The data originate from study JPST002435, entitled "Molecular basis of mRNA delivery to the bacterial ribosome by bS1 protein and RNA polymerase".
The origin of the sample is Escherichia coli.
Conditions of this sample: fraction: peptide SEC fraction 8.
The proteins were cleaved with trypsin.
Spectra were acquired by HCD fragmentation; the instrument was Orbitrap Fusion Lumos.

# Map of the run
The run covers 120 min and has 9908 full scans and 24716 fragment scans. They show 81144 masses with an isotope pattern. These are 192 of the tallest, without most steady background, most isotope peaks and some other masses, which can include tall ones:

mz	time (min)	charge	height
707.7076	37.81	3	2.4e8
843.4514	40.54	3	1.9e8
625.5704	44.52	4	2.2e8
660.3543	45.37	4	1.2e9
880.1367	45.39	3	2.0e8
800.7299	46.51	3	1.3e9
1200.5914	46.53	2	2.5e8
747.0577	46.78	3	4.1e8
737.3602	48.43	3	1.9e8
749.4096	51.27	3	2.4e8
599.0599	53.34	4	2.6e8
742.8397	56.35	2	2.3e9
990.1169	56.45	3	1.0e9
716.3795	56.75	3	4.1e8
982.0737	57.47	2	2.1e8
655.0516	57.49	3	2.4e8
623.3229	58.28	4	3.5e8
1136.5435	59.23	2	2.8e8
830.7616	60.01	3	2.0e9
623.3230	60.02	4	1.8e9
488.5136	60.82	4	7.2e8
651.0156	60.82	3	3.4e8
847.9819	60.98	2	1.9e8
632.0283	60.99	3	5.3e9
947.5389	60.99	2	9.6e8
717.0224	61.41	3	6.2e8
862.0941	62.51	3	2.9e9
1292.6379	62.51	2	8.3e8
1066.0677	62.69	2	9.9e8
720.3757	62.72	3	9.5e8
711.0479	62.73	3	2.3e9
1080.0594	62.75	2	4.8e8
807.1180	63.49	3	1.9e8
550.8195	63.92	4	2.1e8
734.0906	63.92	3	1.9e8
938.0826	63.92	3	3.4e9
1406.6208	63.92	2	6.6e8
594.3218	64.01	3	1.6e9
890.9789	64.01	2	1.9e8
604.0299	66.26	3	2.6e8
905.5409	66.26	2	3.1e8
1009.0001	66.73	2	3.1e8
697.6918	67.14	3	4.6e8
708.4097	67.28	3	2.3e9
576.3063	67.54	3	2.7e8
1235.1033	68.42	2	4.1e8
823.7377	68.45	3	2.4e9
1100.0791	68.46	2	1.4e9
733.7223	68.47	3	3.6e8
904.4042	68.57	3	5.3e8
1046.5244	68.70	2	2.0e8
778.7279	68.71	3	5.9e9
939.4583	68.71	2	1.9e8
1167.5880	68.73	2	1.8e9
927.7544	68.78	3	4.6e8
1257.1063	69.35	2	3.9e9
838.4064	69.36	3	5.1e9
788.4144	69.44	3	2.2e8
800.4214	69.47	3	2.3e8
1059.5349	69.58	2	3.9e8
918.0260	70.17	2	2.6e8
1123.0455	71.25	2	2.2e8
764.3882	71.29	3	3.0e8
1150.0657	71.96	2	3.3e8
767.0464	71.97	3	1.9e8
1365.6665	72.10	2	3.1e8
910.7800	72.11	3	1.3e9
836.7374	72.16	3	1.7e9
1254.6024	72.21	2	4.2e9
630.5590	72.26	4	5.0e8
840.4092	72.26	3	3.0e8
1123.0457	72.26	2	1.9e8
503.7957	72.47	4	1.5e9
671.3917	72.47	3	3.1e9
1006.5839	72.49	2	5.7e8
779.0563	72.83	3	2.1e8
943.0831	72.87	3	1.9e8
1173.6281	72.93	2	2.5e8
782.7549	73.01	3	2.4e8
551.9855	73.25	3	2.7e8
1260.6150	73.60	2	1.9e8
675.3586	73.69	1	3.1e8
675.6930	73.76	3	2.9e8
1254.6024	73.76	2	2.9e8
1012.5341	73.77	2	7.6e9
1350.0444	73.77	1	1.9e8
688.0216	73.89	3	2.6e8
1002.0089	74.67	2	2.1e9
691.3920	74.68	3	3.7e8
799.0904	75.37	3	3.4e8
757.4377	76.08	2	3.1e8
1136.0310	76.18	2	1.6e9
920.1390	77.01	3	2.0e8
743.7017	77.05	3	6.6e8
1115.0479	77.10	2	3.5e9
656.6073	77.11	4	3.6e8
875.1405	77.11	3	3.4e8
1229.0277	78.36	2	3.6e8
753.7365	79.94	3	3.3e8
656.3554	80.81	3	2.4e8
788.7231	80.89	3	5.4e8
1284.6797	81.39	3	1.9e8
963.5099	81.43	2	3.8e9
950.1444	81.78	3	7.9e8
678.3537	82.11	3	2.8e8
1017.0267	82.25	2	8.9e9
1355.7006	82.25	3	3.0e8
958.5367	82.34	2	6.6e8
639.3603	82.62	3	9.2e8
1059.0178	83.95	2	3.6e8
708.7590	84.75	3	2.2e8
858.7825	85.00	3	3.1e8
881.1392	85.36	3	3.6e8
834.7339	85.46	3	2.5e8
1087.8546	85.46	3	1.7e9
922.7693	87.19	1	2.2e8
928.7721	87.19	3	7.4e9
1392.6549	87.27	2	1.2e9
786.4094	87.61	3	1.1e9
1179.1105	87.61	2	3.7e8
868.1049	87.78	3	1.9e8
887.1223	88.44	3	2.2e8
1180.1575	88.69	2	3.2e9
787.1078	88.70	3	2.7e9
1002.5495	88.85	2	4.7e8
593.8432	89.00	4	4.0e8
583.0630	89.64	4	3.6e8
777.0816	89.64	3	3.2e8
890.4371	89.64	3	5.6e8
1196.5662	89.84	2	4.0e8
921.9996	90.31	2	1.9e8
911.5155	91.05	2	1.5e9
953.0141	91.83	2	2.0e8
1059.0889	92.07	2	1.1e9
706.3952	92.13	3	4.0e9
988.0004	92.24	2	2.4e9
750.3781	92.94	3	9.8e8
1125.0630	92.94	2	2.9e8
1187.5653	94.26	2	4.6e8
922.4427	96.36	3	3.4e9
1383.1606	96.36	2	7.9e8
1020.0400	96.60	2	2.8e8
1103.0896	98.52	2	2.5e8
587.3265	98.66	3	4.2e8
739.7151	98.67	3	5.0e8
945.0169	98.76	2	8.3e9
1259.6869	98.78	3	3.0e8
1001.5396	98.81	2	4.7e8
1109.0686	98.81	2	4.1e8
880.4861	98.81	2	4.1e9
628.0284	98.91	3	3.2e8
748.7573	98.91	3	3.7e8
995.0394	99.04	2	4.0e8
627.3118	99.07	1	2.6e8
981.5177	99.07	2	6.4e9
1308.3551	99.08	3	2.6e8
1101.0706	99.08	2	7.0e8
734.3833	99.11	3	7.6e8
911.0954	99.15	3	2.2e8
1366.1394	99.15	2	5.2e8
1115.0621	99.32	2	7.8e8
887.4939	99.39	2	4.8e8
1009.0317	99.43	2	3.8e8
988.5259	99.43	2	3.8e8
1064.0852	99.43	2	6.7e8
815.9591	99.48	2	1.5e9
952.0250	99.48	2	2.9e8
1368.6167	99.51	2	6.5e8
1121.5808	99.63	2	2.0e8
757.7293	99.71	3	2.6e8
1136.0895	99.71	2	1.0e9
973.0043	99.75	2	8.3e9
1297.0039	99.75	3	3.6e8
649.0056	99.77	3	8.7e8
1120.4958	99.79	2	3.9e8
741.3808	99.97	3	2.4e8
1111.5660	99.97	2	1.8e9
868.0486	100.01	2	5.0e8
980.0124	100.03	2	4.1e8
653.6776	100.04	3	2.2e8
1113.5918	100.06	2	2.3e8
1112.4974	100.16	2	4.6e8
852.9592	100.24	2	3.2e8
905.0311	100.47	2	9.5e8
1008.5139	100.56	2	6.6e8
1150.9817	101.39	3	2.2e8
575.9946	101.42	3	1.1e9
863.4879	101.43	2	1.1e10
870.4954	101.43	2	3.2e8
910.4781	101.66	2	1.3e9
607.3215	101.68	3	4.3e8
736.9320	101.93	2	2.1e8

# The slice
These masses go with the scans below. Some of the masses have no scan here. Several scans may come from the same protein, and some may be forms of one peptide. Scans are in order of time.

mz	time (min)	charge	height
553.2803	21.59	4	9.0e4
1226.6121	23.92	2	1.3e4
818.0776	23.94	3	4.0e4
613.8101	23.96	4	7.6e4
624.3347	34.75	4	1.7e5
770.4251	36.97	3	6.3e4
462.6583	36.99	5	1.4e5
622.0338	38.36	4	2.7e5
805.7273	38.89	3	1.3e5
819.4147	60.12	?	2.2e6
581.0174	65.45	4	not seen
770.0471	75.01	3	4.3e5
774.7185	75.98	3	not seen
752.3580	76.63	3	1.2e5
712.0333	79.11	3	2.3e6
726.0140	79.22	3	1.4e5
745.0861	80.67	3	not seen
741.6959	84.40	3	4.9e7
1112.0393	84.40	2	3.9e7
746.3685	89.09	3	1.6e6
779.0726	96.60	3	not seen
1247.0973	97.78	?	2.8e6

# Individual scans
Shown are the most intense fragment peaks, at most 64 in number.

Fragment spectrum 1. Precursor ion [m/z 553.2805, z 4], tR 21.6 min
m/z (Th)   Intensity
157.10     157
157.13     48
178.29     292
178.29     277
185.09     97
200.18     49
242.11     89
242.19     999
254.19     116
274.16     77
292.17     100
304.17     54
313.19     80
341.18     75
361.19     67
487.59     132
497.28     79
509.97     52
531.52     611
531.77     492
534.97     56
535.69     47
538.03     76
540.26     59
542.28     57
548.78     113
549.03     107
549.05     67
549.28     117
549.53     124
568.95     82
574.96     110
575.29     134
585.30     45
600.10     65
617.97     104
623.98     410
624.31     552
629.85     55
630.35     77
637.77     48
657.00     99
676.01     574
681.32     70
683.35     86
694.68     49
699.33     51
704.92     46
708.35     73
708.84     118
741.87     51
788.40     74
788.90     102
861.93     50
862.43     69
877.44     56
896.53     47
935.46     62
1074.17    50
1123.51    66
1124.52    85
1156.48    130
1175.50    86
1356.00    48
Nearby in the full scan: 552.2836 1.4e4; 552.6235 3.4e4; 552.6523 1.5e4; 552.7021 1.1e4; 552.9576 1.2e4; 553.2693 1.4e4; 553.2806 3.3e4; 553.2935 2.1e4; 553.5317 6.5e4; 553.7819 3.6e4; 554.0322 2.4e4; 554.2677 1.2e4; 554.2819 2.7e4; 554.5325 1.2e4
Interpreted peaks: none
Peptide call: no reliable match

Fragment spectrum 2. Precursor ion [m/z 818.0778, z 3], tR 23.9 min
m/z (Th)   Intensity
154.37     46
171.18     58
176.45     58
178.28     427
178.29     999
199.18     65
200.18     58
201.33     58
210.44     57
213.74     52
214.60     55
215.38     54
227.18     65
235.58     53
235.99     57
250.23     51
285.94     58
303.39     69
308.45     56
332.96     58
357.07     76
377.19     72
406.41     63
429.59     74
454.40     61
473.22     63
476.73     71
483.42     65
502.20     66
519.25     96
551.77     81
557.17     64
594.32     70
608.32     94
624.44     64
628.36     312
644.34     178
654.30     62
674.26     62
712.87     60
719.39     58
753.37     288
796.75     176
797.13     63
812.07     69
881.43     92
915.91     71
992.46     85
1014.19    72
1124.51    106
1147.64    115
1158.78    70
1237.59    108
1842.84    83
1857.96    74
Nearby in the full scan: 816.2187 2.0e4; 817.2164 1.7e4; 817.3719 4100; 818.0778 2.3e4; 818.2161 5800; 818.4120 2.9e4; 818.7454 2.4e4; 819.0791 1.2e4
Interpreted peaks:
m/z 519.25: y5
m/z 753.37: y7 +PH
m/z 377.19: y7 2+
m/z 881.43: y8 +Q
m/z 476.73: y9 2+ +A
m/z 1124.51: y11 +GD
m/z 1237.59: y12 +L
m/z 992.46: y18 2+
m/z 227.18: b2 +IL
m/z 551.77: b9 2+
m/z 608.32: b10 2+ +L
m/z 199.18: a2
m/z 796.75: p-CH4SO 3+
m/z 812.07: p-H2O 3+
Peptide call: ILNKPM[Oxidation]NM[Oxidation]QLLGDAQPHTGGER - fairly confident, 90%

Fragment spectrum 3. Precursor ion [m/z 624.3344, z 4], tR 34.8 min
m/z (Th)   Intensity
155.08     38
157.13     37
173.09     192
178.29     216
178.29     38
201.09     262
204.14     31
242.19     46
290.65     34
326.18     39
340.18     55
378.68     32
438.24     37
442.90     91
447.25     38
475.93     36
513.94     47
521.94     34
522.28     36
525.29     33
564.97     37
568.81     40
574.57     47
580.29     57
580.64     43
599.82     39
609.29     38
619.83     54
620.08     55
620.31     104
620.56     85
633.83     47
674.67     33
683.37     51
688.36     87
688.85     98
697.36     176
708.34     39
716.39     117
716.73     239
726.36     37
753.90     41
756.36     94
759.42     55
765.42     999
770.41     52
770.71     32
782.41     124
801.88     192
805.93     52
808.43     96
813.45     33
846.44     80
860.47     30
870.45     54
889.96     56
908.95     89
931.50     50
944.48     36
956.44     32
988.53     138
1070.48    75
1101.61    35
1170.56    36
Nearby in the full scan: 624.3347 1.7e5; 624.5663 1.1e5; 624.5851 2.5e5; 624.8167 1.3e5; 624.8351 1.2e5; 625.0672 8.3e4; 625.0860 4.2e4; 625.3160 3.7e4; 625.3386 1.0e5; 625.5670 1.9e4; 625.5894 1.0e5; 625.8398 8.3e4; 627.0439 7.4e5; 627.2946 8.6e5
Interpreted peaks:
m/z 813.45: y7
m/z 525.29: y9 2+ +HV
m/z 568.81: y10 2+ +S
m/z 697.36: y12 2+ +QE
m/z 753.90: y13 2+ +I
m/z 782.41: y14 2+ +G
m/z 521.94: y14 3+
m/z 846.44: y16 2+ +GA
m/z 889.96: y17 2+ +S
m/z 683.37: y19 3+ +RI
m/z 716.39: y20 3+ +V
m/z 765.42: y21 3+ +F
m/z 808.43: y22 3+ +E
m/z 201.09: b2 +AE
m/z 860.47: b8
m/z 931.50: b9 +A
m/z 988.53: b10 +G
m/z 1101.61: b11 +I
m/z 688.36: y12-H2O 2+
m/z 688.85: y12-NH3 2+
m/z 173.09: a2
m/z 619.83: p-H2O 4+
m/z 620.08: p-NH3 4+
m/z 522.28: y14 3+ M+1
m/z 716.73: y20 3+ M+1
Peptide call: AEFVRISGAGIQESHVHDVTITK - confident, 99%
Likely also present: GKEQHVTIPAHQVNAEFFEEGK (4+, m/z 624.57): y2 204.14, b5 580.29, y5 609.29, y6 756.36, y8 956.44, y9 1070.48

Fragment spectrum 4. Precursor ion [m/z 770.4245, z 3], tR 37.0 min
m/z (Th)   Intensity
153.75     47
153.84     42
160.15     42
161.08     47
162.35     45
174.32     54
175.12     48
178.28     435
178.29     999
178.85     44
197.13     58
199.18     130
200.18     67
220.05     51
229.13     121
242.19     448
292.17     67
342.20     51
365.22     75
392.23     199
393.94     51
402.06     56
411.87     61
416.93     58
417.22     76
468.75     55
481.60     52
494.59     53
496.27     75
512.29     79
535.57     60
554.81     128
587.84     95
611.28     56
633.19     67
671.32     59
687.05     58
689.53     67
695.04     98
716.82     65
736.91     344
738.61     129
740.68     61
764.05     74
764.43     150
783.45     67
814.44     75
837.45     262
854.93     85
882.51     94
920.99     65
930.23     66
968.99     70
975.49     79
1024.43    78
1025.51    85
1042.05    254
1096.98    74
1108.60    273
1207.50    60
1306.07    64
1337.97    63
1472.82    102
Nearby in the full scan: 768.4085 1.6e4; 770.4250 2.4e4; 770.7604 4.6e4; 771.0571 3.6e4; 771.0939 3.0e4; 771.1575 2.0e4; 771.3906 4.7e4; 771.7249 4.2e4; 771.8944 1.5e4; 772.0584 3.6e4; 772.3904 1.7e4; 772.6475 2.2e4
Interpreted peaks:
m/z 512.29: y4
m/z 882.51: y8
m/z 1108.60: y10 +PE
m/z 554.81: y10 2+
m/z 1472.82: y14
m/z 736.91: y14 2+
m/z 1042.05: y19 2+
m/z 695.04: y19 3+
m/z 342.20: b3 +LID
m/z 837.45: b7
m/z 496.27: b9 2+ +PG
m/z 814.44: b15 2+
m/z 199.18: a2
m/z 764.43: p-H2O 3+
m/z 365.22: internal-PGPL
Peptide call: LIDKTEHPGPLPETVVAHLDK - fairly confident, 90%

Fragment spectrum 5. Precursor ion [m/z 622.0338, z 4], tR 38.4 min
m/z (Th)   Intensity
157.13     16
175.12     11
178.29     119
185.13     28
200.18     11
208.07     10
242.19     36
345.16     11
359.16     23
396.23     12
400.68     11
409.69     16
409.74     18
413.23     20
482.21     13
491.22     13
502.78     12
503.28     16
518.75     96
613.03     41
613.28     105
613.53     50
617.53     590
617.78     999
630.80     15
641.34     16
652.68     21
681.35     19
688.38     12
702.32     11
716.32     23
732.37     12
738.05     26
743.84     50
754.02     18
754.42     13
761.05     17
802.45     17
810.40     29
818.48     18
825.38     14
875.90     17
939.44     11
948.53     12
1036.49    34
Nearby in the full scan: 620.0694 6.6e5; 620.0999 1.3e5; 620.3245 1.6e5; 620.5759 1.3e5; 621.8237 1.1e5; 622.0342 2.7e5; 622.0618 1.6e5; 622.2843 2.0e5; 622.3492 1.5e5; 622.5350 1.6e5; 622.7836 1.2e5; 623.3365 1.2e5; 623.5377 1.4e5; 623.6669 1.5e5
Interpreted peaks:
m/z 175.12: y1 +R
m/z 810.40: y7
m/z 939.44: y8 +E
m/z 1036.49: y9 +P
m/z 518.75: y9 2+
m/z 630.80: y11 2+ +SH
m/z 743.84: y13 2+ +PE
m/z 825.38: y14 2+ +Y
m/z 875.90: y15 2+ +T
m/z 716.32: y18 3+ +C[Carbamidomethyl]VH
m/z 754.02: y19 3+ +I
m/z 617.53: p-NH3 4+
m/z 491.22: internal-TYPE
m/z 617.78: p-NH3 4+ M+1
Peptide call: SHIC[Carbamidomethyl]VHTYPESHPEGGLC[Carbamidomethyl]TFR at M+1 - fairly confident, 90%

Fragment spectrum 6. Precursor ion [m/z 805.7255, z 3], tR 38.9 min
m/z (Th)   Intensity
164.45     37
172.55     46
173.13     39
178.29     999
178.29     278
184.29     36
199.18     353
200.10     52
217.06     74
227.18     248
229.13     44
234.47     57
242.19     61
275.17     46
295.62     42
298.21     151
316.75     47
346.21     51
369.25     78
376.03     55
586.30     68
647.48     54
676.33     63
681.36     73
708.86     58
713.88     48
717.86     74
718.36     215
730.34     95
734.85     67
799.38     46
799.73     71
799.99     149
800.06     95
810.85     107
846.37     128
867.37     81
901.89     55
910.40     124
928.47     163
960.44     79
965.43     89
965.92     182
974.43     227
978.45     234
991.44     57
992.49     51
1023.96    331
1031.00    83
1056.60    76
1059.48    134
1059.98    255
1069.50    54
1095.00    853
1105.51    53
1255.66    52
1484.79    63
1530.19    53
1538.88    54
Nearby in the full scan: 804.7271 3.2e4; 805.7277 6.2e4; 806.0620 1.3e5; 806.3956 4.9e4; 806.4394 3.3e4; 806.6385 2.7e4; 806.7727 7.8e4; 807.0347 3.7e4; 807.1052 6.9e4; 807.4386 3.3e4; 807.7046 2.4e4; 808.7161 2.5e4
Interpreted peaks:
m/z 275.17: y2 +QK
m/z 346.21: y3 +A
m/z 867.37: y7
m/z 810.85: y14 2+
m/z 846.37: y15 2+ +A
m/z 910.40: y16 2+ +Q
m/z 974.43: y17 2+ +Q
m/z 1023.96: y18 2+ +V
m/z 1059.48: y19 2+ +A
m/z 1095.00: y20 2+ +A
m/z 730.34: y20 3+
m/z 227.18: b2 +LI
m/z 298.21: b3 +A
m/z 369.25: b4 +A
m/z 718.36: b14 2+
m/z 901.89: y16-NH3 2+
m/z 965.43: y17-H2O 2+
m/z 965.92: y17-NH3 2+
m/z 199.18: a2
m/z 800.06: p-NH3 3+
m/z 200.10: internal-QA
m/z 1059.98: y19 2+ M+1
Peptide call: LIAAVQQATNGHC[Carbamidomethyl]AIC[Carbamidomethyl]ETMAQK - confident, 99%

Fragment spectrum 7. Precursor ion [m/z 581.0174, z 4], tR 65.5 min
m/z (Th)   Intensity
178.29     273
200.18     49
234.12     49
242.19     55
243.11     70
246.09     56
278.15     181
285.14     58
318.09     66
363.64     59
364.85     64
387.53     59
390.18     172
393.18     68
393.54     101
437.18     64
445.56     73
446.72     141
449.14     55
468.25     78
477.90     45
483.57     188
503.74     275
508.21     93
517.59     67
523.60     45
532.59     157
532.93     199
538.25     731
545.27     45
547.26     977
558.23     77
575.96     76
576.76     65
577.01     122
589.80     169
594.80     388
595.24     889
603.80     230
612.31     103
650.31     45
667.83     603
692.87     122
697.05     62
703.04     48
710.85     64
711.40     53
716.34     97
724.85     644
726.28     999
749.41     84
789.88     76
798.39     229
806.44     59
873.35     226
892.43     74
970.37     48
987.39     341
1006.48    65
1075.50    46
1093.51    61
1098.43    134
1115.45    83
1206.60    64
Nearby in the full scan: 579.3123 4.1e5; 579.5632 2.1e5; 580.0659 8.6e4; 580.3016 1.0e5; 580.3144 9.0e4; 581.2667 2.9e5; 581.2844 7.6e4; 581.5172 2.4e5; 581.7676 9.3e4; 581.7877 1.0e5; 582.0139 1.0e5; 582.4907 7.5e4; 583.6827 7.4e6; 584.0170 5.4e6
Interpreted peaks:
m/z 278.15: y2 +MK
m/z 393.18: y3 +D
m/z 508.21: y4 +D
m/z 595.24: y5 +S
m/z 726.28: y6 +M
m/z 363.64: y6 2+
m/z 873.35: y7 +F
m/z 437.18: y7 2+
m/z 987.39: y8 +N
m/z 1115.45: y9 +Q
m/z 558.23: y9 2+
m/z 285.14: b2 +HF
m/z 650.31: b5 +IDH
m/z 390.18: b6 2+ +E
m/z 892.43: b7 +I
m/z 446.72: b7 2+
m/z 1006.48: b8 +N
m/z 503.74: b8 2+
m/z 1093.51: b9 +S
m/z 547.26: b9 2+
m/z 1206.60: b10 +I
m/z 603.80: b10 2+
m/z 667.83: b11 2+ +Q
m/z 445.56: b11 3+
m/z 724.85: b12 2+ +N
m/z 483.57: b12 3+
m/z 798.39: b13 2+ +F
m/z 532.59: b13 3+
m/z 246.09: y4-NH3 2+
m/z 970.37: y8-NH3
m/z 1098.43: y9-NH3
m/z 1075.50: b9-H2O
m/z 538.25: b9-H2O 2+
m/z 594.80: b10-H2O 2+
m/z 716.34: b12-NH3 2+
m/z 789.88: b13-NH3 2+
m/z 576.76: p-NH3 4+
m/z 243.11: internal-QN
m/z 318.09: internal-SDD
m/z 449.14: internal-MSDD
m/z 532.93: b13 3+ M+1
m/z 577.01: p-NH3 4+ M+1
Peptide call: HFIDHEINSIQNFMSDDMK - confident, 99%

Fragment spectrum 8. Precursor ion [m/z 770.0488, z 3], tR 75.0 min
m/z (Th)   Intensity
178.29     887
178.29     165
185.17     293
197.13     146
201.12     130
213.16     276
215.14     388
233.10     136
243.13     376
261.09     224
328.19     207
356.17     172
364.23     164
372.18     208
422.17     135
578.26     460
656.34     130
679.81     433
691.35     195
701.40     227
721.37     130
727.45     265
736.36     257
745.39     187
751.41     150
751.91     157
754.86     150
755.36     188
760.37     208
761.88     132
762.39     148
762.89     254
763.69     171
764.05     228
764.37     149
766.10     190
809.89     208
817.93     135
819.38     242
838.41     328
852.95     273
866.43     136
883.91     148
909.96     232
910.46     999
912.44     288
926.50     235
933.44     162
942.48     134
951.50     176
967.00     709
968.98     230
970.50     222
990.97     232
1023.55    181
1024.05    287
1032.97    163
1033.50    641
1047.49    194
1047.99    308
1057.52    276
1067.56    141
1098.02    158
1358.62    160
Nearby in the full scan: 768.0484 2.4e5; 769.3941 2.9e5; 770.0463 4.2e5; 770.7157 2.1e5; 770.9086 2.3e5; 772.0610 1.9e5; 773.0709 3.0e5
Interpreted peaks:
m/z 1057.52: y9
m/z 912.44: y15 2+
m/z 968.98: y16 2+ +I
m/z 1033.50: y17 2+ +E
m/z 1098.02: y18 2+ +E
m/z 243.13: b2 +LE
m/z 372.18: b3 +E
m/z 215.14: a2
m/z 764.37: p-NH3 3+
Peptide call: LEEIQEC[Carbamidomethyl]HLVSGDFDYLLK - fairly confident, 90%

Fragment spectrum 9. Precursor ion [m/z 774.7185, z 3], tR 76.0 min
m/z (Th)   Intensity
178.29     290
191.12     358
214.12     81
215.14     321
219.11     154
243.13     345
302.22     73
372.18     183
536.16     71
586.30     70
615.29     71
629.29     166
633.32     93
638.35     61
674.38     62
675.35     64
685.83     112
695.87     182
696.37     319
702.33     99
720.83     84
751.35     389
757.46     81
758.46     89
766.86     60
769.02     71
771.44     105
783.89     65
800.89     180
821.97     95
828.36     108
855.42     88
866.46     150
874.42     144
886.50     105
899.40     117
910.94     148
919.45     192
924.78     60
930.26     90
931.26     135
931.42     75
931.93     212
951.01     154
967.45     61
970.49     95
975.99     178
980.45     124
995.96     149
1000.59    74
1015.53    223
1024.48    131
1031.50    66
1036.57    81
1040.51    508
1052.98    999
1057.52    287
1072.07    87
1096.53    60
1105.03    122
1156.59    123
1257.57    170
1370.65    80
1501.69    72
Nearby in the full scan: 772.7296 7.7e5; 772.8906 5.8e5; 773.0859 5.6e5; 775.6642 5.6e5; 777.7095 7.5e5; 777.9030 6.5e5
Against scan 8, the neutral mass is about 14.01 Da heavier. Shared peaks include scan 8's b2, b3 and y9. Moved by the same mass, divided by the ion's charge: that scan's y15 2+ to 919.45, y16 2+ to 975.99, y17 2+ to 1040.51, y18 2+ to 1105.03.
Interpreted peaks:
m/z 970.49: y8
m/z 1057.52: y9 +S
m/z 1156.59: y10 +V
m/z 783.89: y13 2+ +C[Carbamidomethyl]HL
m/z 855.42: y14 2+ +E[Methyl]
m/z 919.45: y15 2+ +Q
m/z 975.99: y16 2+ +I
m/z 1040.51: y17 2+ +E
m/z 1105.03: y18 2+ +E
m/z 243.13: b2 +LE
m/z 372.18: b3 +E
m/z 633.32: b10 2+
m/z 910.94: y15-NH3 2+
m/z 1031.50: y17-H2O 2+
m/z 1096.53: y18-NH3 2+
m/z 215.14: a2
Peptide call: LEEIQE[Methyl]C[Carbamidomethyl]HLVSGDFDYLLK - fairly confident, 90%

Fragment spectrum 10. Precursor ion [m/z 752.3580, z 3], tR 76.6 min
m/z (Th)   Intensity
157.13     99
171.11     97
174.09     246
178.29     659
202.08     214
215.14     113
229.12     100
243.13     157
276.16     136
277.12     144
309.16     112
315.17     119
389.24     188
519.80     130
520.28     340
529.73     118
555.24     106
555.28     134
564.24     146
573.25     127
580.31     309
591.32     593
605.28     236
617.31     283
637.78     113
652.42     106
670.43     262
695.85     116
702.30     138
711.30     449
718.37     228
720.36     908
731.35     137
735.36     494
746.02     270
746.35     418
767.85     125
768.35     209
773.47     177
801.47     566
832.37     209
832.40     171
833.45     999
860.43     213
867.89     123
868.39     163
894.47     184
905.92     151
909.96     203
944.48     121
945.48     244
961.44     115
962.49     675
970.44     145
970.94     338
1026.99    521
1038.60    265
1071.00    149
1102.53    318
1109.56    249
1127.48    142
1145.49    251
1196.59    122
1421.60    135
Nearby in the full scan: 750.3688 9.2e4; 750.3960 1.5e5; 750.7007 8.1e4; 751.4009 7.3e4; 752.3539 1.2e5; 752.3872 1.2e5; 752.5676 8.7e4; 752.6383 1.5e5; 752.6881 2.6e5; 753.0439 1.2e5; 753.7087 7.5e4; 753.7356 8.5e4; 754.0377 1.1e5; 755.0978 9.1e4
Interpreted peaks:
m/z 276.16: y2 +EK
m/z 389.24: y3 +L
m/z 520.28: y4 +M
m/z 591.32: y5 +A
m/z 720.36: y6 +E
m/z 833.45: y7 +L
m/z 962.49: y8 +E
m/z 1109.56: y9 +F
m/z 555.28: y9 2+
m/z 1196.59: y10 +S
m/z 905.92: y15 2+
m/z 970.44: y16 2+ +E
m/z 1026.99: y17 2+ +I
m/z 202.08: b2 +NS
m/z 315.17: b3 +I
m/z 529.73: b9 2+
m/z 1145.49: b10 +S
m/z 573.25: b10 2+
m/z 1421.60: b12 +FE
m/z 711.30: b12 2+
m/z 767.85: b13 2+ +L
m/z 832.37: b14 2+ +E
m/z 867.89: b15 2+ +A
m/z 944.48: y8-H2O
m/z 961.44: y16-H2O 2+
m/z 1127.48: b10-H2O
m/z 564.24: b10-H2O 2+
m/z 637.78: b11-H2O 2+
m/z 702.30: b12-H2O 2+
m/z 174.09: a2
m/z 746.02: p-H2O 3+
m/z 746.35: p-NH3 3+
m/z 215.14: internal-IE-CO
m/z 243.13: internal-IE
m/z 277.12: internal-FE
m/z 768.35: b13 2+ M+1
m/z 868.39: b15 2+ M+1
m/z 945.48: y8-H2O M+1
m/z 970.94: y16 2+ M+1
Peptide call: NSIENHFDTSFELEAMLEK at M+1 - fairly confident, 90%

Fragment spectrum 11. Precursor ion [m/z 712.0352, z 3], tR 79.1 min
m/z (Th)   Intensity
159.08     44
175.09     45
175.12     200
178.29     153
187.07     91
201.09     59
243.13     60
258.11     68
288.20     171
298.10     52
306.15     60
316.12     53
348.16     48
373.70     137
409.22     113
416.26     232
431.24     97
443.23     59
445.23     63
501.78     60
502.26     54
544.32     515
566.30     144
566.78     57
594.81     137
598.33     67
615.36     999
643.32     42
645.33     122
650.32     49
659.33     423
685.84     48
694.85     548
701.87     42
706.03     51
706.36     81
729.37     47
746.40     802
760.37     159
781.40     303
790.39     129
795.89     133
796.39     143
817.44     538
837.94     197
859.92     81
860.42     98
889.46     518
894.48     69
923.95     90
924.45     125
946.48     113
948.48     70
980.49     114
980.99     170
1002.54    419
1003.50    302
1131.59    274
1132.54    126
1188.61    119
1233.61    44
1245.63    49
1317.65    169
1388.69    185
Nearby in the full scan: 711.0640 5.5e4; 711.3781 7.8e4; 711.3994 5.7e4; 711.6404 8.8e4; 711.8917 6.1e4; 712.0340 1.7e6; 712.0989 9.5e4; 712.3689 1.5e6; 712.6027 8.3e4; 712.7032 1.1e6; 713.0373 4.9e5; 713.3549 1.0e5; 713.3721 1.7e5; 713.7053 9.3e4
Interpreted peaks:
m/z 175.12: y1 +R
m/z 288.20: y2 +L
m/z 416.26: y3 +Q
m/z 544.32: y4 +Q
m/z 615.36: y5 +A
m/z 746.40: y6 +M
m/z 373.70: y6 2+
m/z 817.44: y7 +A
m/z 409.22: y7 2+
m/z 946.48: y8 +E
m/z 1003.50: y9 +G
m/z 502.26: y9 2+
m/z 1132.54: y10 +E
m/z 566.78: y10 2+
m/z 1245.63: y11 +I
m/z 159.08: b2 +TG
m/z 306.15: b3 +F
m/z 643.32: b6 +ISH
m/z 790.39: b7 +F
m/z 889.46: b8 +V
m/z 445.23: b8 2+
m/z 1002.54: b9 +I
m/z 501.78: b9 2+
m/z 1131.59: b10 +E
m/z 566.30: b10 2+
m/z 1188.61: b11 +G
m/z 594.81: b11 2+
m/z 1317.65: b12 +E
m/z 659.33: b12 2+
m/z 1388.69: b13 +A
m/z 694.85: b13 2+
m/z 760.37: b14 2+ +M
m/z 795.89: b15 2+ +A
m/z 859.92: b16 2+ +Q
m/z 923.95: b17 2+ +Q
m/z 980.49: b18 2+ +L
m/z 598.33: y5-NH3
m/z 729.37: y6-NH3
m/z 650.32: b12-H2O 2+
m/z 685.84: b13-H2O 2+
m/z 706.03: p-H2O 3+
m/z 187.07: internal-EG
m/z 201.09: internal-EA
m/z 243.13: internal-IE
m/z 258.11: internal-GEA
m/z 298.10: internal-EGE-H2O
m/z 316.12: internal-EGE
m/z 706.36: p-H2O 3+ M+1
m/z 796.39: b15 2+ M+1
m/z 860.42: b16 2+ M+1
m/z 924.45: b17 2+ M+1
m/z 980.99: b18 2+ M+1
Peptide call: TGFISHFVIEGEAMAQQLR - confident, 99%

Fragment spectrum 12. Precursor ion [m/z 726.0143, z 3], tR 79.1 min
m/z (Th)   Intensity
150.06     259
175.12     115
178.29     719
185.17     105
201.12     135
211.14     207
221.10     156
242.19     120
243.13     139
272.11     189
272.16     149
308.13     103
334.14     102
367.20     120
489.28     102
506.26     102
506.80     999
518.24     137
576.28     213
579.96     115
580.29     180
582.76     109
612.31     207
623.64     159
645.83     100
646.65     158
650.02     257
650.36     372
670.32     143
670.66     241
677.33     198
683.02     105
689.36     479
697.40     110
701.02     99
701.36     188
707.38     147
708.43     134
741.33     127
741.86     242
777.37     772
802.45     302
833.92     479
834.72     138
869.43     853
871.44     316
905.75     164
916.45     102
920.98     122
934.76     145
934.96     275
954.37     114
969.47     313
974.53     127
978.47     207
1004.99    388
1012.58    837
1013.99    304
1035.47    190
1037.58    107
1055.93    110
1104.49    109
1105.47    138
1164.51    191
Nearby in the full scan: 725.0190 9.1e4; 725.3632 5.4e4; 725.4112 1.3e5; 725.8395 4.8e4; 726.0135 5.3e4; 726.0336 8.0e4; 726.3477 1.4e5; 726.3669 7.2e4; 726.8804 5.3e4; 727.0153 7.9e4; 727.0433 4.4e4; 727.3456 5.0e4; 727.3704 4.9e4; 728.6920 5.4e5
Interpreted peaks:
m/z 150.06: y1 +M
m/z 221.10: y2 +A
m/z 308.13: y3 +S
m/z 677.33: b11 2+
m/z 741.86: b12 2+ +E
m/z 777.37: b13 2+ +A
m/z 833.92: b14 2+ +I
m/z 869.43: b15 2+ +A
m/z 934.96: b16 2+ +M
m/z 978.47: b17 2+ +S
m/z 1013.99: b18 2+ +A
m/z 969.47: b17-H2O 2+
m/z 1004.99: b18-H2O 2+
Peptide call: HRLDVQFDNVEEAIAMSAM - confident, 99%

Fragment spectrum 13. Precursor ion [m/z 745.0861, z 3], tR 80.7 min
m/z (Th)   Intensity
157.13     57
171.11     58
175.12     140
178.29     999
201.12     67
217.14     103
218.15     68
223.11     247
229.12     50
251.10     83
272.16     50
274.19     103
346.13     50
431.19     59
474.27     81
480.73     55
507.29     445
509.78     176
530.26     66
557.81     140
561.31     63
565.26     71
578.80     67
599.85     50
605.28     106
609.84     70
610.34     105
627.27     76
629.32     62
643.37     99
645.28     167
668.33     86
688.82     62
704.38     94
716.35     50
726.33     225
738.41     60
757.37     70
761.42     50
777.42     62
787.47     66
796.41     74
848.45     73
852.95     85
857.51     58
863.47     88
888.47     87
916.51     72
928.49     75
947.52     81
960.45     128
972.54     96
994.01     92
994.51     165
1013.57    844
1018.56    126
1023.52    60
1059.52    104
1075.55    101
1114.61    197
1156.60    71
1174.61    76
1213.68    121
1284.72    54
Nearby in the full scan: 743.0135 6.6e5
Interpreted peaks:
m/z 218.15: y2 +AK
m/z 787.47: y7
m/z 916.51: y8 +E
m/z 1013.57: y9 +P
m/z 507.29: y9 2+
m/z 1114.61: y10 +T
m/z 557.81: y10 2+
m/z 1213.68: y11 +V
m/z 1284.72: y12 +A
m/z 251.10: b2 +SY
m/z 565.26: b5 +SNI
m/z 777.42: b7 +LV
m/z 848.45: b8 +A
m/z 947.52: b9 +V
m/z 1018.56: b10 +A
m/z 201.12: y2-NH3
m/z 223.11: a2
m/z 738.41: p-H2O 3+
m/z 272.16: internal-AVT
Peptide call: SYSNILVAVAVTPESQQLLAK at M+2 - confident, 99%

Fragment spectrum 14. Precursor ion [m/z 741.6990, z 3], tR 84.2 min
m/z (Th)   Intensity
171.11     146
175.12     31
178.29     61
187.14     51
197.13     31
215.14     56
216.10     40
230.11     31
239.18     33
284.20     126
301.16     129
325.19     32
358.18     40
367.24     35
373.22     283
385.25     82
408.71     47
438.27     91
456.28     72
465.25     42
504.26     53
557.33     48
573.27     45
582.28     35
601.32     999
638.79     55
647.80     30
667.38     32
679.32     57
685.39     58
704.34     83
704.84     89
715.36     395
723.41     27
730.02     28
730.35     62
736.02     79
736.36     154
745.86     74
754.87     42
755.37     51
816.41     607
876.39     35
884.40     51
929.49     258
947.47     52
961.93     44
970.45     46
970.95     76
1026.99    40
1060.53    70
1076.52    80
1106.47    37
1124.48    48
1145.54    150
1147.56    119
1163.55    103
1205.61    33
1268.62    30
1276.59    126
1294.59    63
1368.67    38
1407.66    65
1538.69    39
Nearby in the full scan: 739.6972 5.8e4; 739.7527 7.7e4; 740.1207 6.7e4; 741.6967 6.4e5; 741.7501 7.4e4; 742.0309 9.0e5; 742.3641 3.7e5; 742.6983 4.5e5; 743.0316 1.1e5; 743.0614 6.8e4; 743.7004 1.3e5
Interpreted peaks:
m/z 175.12: y1 +R
m/z 373.22: y3 +PT
m/z 504.26: y4 +M
m/z 601.32: y5 +P
m/z 301.16: y5 2+
m/z 715.36: y6 +N
m/z 358.18: y6 2+
m/z 816.41: y7 +T
m/z 408.71: y7 2+
m/z 929.49: y8 +I
m/z 465.25: y8 2+
m/z 1060.53: y9 +M
m/z 1147.56: y10 +S
m/z 1538.69: y13 +MME
m/z 884.40: y15 2+ +TQ
m/z 970.45: y17 2+ +TA
m/z 1026.99: y18 2+ +I
m/z 171.11: b2 +AV
m/z 284.20: b3 +I
m/z 385.25: b4 +T
m/z 456.28: b5 +A
m/z 557.33: b6 +T
m/z 685.39: b7 +Q
m/z 947.47: b9 +MM
m/z 1076.52: b10 +E
m/z 1163.55: b11 +S
m/z 1294.59: b12 +M
m/z 961.93: y17-NH3 2+
m/z 367.24: b4-H2O
m/z 438.27: b5-H2O
m/z 667.38: b7-H2O
m/z 1145.54: b11-H2O
m/z 736.02: p-NH3 3+
m/z 187.14: internal-IT-CO
m/z 197.13: internal-IT-H2O
m/z 215.14: internal-IT
m/z 216.10: internal-TN
m/z 230.11: internal-TQ
m/z 736.36: p-NH3 3+ M+1
m/z 970.95: y17 2+ M+1
Peptide call: AVITATQMMESMITNPMPTR - confident, 99%

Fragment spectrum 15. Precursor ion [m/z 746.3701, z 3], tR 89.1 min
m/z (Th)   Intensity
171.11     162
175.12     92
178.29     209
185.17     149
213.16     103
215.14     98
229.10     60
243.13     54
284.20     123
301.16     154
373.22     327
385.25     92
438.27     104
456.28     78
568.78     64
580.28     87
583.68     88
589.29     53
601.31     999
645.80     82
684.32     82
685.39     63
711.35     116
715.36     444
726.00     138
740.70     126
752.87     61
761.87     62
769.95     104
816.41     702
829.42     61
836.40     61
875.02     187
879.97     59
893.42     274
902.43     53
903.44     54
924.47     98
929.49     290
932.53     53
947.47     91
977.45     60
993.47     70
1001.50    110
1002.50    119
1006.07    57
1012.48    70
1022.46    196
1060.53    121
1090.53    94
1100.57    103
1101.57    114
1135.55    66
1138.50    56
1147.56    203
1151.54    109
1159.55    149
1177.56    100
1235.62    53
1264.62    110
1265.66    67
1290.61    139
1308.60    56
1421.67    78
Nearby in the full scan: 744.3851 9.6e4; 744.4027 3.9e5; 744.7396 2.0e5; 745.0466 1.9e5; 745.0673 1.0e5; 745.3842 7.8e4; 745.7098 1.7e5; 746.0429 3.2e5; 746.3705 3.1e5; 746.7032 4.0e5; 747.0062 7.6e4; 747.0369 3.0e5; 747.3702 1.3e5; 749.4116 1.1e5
Against scan 14, this peptide measures about 14.01 Da heavier. Recurring here: scan 14's y3, y5, y5 2+, y6, y7, y8, y9 and y10. Shifted by that mass, divided by the ion's charge: scan 14's b10 to 1090.53, b11 to 1177.56, b12 to 1308.60, y17 2+ to 977.45.
Interpreted peaks:
m/z 175.12: y1 +R
m/z 373.22: y3 +PT
m/z 601.31: y5 +PM
m/z 301.16: y5 2+
m/z 715.36: y6 +N
m/z 816.41: y7 +T
m/z 929.49: y8 +I
m/z 1060.53: y9 +M
m/z 1147.56: y10 +S
m/z 977.45: y17 2+
m/z 171.11: b2 +AV
m/z 284.20: b3 +I
m/z 385.25: b4 +T
m/z 456.28: b5 +A
m/z 685.39: b7 +TQ
m/z 947.47: b9 +MM
m/z 1090.53: b10 +E[Methyl]
m/z 1177.56: b11 +S
m/z 1308.60: b12 +M
m/z 438.27: b5-H2O
m/z 1159.55: b11-H2O
m/z 740.70: p-NH3 3+
m/z 185.17: internal-VI-CO
m/z 213.16: internal-VI
m/z 215.14: internal-IT
m/z 229.10: internal-PM
Peptide call: AVITATQMME[Methyl]SMITNPMPTR - fairly confident, 90%

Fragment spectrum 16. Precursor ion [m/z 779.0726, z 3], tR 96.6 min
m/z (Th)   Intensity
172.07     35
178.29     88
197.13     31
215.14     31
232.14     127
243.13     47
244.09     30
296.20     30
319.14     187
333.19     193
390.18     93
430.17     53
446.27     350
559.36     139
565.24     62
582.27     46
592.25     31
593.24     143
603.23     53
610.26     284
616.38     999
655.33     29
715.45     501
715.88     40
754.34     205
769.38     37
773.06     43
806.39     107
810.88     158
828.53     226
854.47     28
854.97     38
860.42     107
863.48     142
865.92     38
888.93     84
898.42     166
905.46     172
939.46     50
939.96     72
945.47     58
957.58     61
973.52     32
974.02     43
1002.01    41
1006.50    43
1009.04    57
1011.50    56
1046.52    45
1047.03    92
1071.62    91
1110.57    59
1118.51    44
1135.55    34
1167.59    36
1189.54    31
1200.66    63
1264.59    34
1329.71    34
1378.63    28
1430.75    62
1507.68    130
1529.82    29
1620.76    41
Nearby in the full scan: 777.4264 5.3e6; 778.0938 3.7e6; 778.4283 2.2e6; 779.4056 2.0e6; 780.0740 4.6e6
Interpreted peaks:
m/z 232.14: y2 +GR
m/z 333.19: y3 +T
m/z 446.27: y4 +I
m/z 559.36: y5 +I
m/z 616.38: y6 +G
m/z 715.45: y7 +V
m/z 828.53: y8 +L
m/z 957.58: y9 +E
m/z 1071.62: y10 +N
m/z 1200.66: y11 +E
m/z 1329.71: y12 +E
m/z 1430.75: y13 +T
m/z 715.88: y13 2+
m/z 1529.82: y14 +V
m/z 863.48: y16 2+ +PV
m/z 973.52: y18 2+ +GY
m/z 1009.04: y19 2+ +A
m/z 172.07: b2 +NG
m/z 319.14: b3 +F
m/z 390.18: b4 +A
m/z 610.26: b6 +GY
m/z 806.39: b8 +PV
m/z 905.46: b9 +V
m/z 1006.50: b10 +T
m/z 1135.55: b11 +E
m/z 1264.59: b12 +E
m/z 1378.63: b13 +N
m/z 1507.68: b14 +E
m/z 1620.76: b15 +L
m/z 854.47: y16-H2O 2+
m/z 854.97: y16-NH3 2+
m/z 430.17: b5-NH3
m/z 592.25: b6-H2O
m/z 593.24: b6-NH3
m/z 582.27: a6
m/z 773.06: p-H2O 3+
m/z 197.13: internal-PV
m/z 215.14: internal-IT
m/z 243.13: internal-EL
m/z 244.09: internal-EN
m/z 296.20: internal-PVV
m/z 655.33: internal-PVVTEE
m/z 974.02: y18 2+ M+1
Peptide call: NGFAGYPVVTEENELVGIITGR - confident, 99%

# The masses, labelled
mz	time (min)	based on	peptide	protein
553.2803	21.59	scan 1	unlabelled	-
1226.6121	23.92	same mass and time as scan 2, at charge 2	ILNKPM[Oxidation]NM[Oxidation]QLLGDAQPHTGGER	deaD
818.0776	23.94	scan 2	ILNKPM[Oxidation]NM[Oxidation]QLLGDAQPHTGGER	deaD
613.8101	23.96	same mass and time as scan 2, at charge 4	ILNKPM[Oxidation]NM[Oxidation]QLLGDAQPHTGGER	deaD
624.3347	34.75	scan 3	AEFVRISGAGIQESHVHDVTITK	guaB
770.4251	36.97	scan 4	LIDKTEHPGPLPETVVAHLDK	speD
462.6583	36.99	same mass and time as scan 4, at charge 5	LIDKTEHPGPLPETVVAHLDK	speD
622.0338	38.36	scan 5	SHIC[Carbamidomethyl]VHTYPESHPEGGLC[Carbamidomethyl]TFR at M+1	speD
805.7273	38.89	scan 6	LIAAVQQATNGHC[Carbamidomethyl]AIC[Carbamidomethyl]ETMAQK	malT
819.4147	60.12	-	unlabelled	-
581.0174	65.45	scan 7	HFIDHEINSIQNFMSDDMK	speD
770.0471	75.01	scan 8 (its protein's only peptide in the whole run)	LEEIQEC[Carbamidomethyl]HLVSGDFDYLLK	lrp (rests on one peptide)
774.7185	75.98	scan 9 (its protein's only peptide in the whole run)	LEEIQE[Methyl]C[Carbamidomethyl]HLVSGDFDYLLK	lrp (rests on one peptide)
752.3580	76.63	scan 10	NSIENHFDTSFELEAMLEK at M+1	galU
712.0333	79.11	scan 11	TGFISHFVIEGEAMAQQLR	malT
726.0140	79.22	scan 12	HRLDVQFDNVEEAIAMSAM	pykA
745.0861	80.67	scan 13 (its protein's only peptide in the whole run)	SYSNILVAVAVTPESQQLLAK at M+2	uspC (rests on one peptide)
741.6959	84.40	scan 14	AVITATQMMESMITNPMPTR	pykA
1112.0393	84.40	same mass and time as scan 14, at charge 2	AVITATQMMESMITNPMPTR	pykA
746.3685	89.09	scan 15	AVITATQMME[Methyl]SMITNPMPTR	pykA
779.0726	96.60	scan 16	NGFAGYPVVTEENELVGIITGR	guaB
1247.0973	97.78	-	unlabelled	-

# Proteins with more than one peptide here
- Scans 3 and 16: 2 peptides of Inosine-5'-monophosphate dehydrogenase (guaB, P0ADG8). These scans cover residues 116-137 and 457-479 of its 488 residues.
- Scans 4, 5 and 7: 3 peptides of S-adenosylmethionine decarboxylase proenzyme (speD, P0A7F7). These scans cover residues 91-132 and 179-197 of its 264 residues.
- Scans 6 and 11: 2 peptides of HTH-type transcriptional regulator MalT (malT, Q8X701). These scans cover residues 78-99 and 761-779 of its 901 residues.
- Scans 12, 14 and 15: 2 peptides of Pyruvate kinase II (pykA, P21599). These scans cover residues 279-298 and 352-370 of its 480 residues.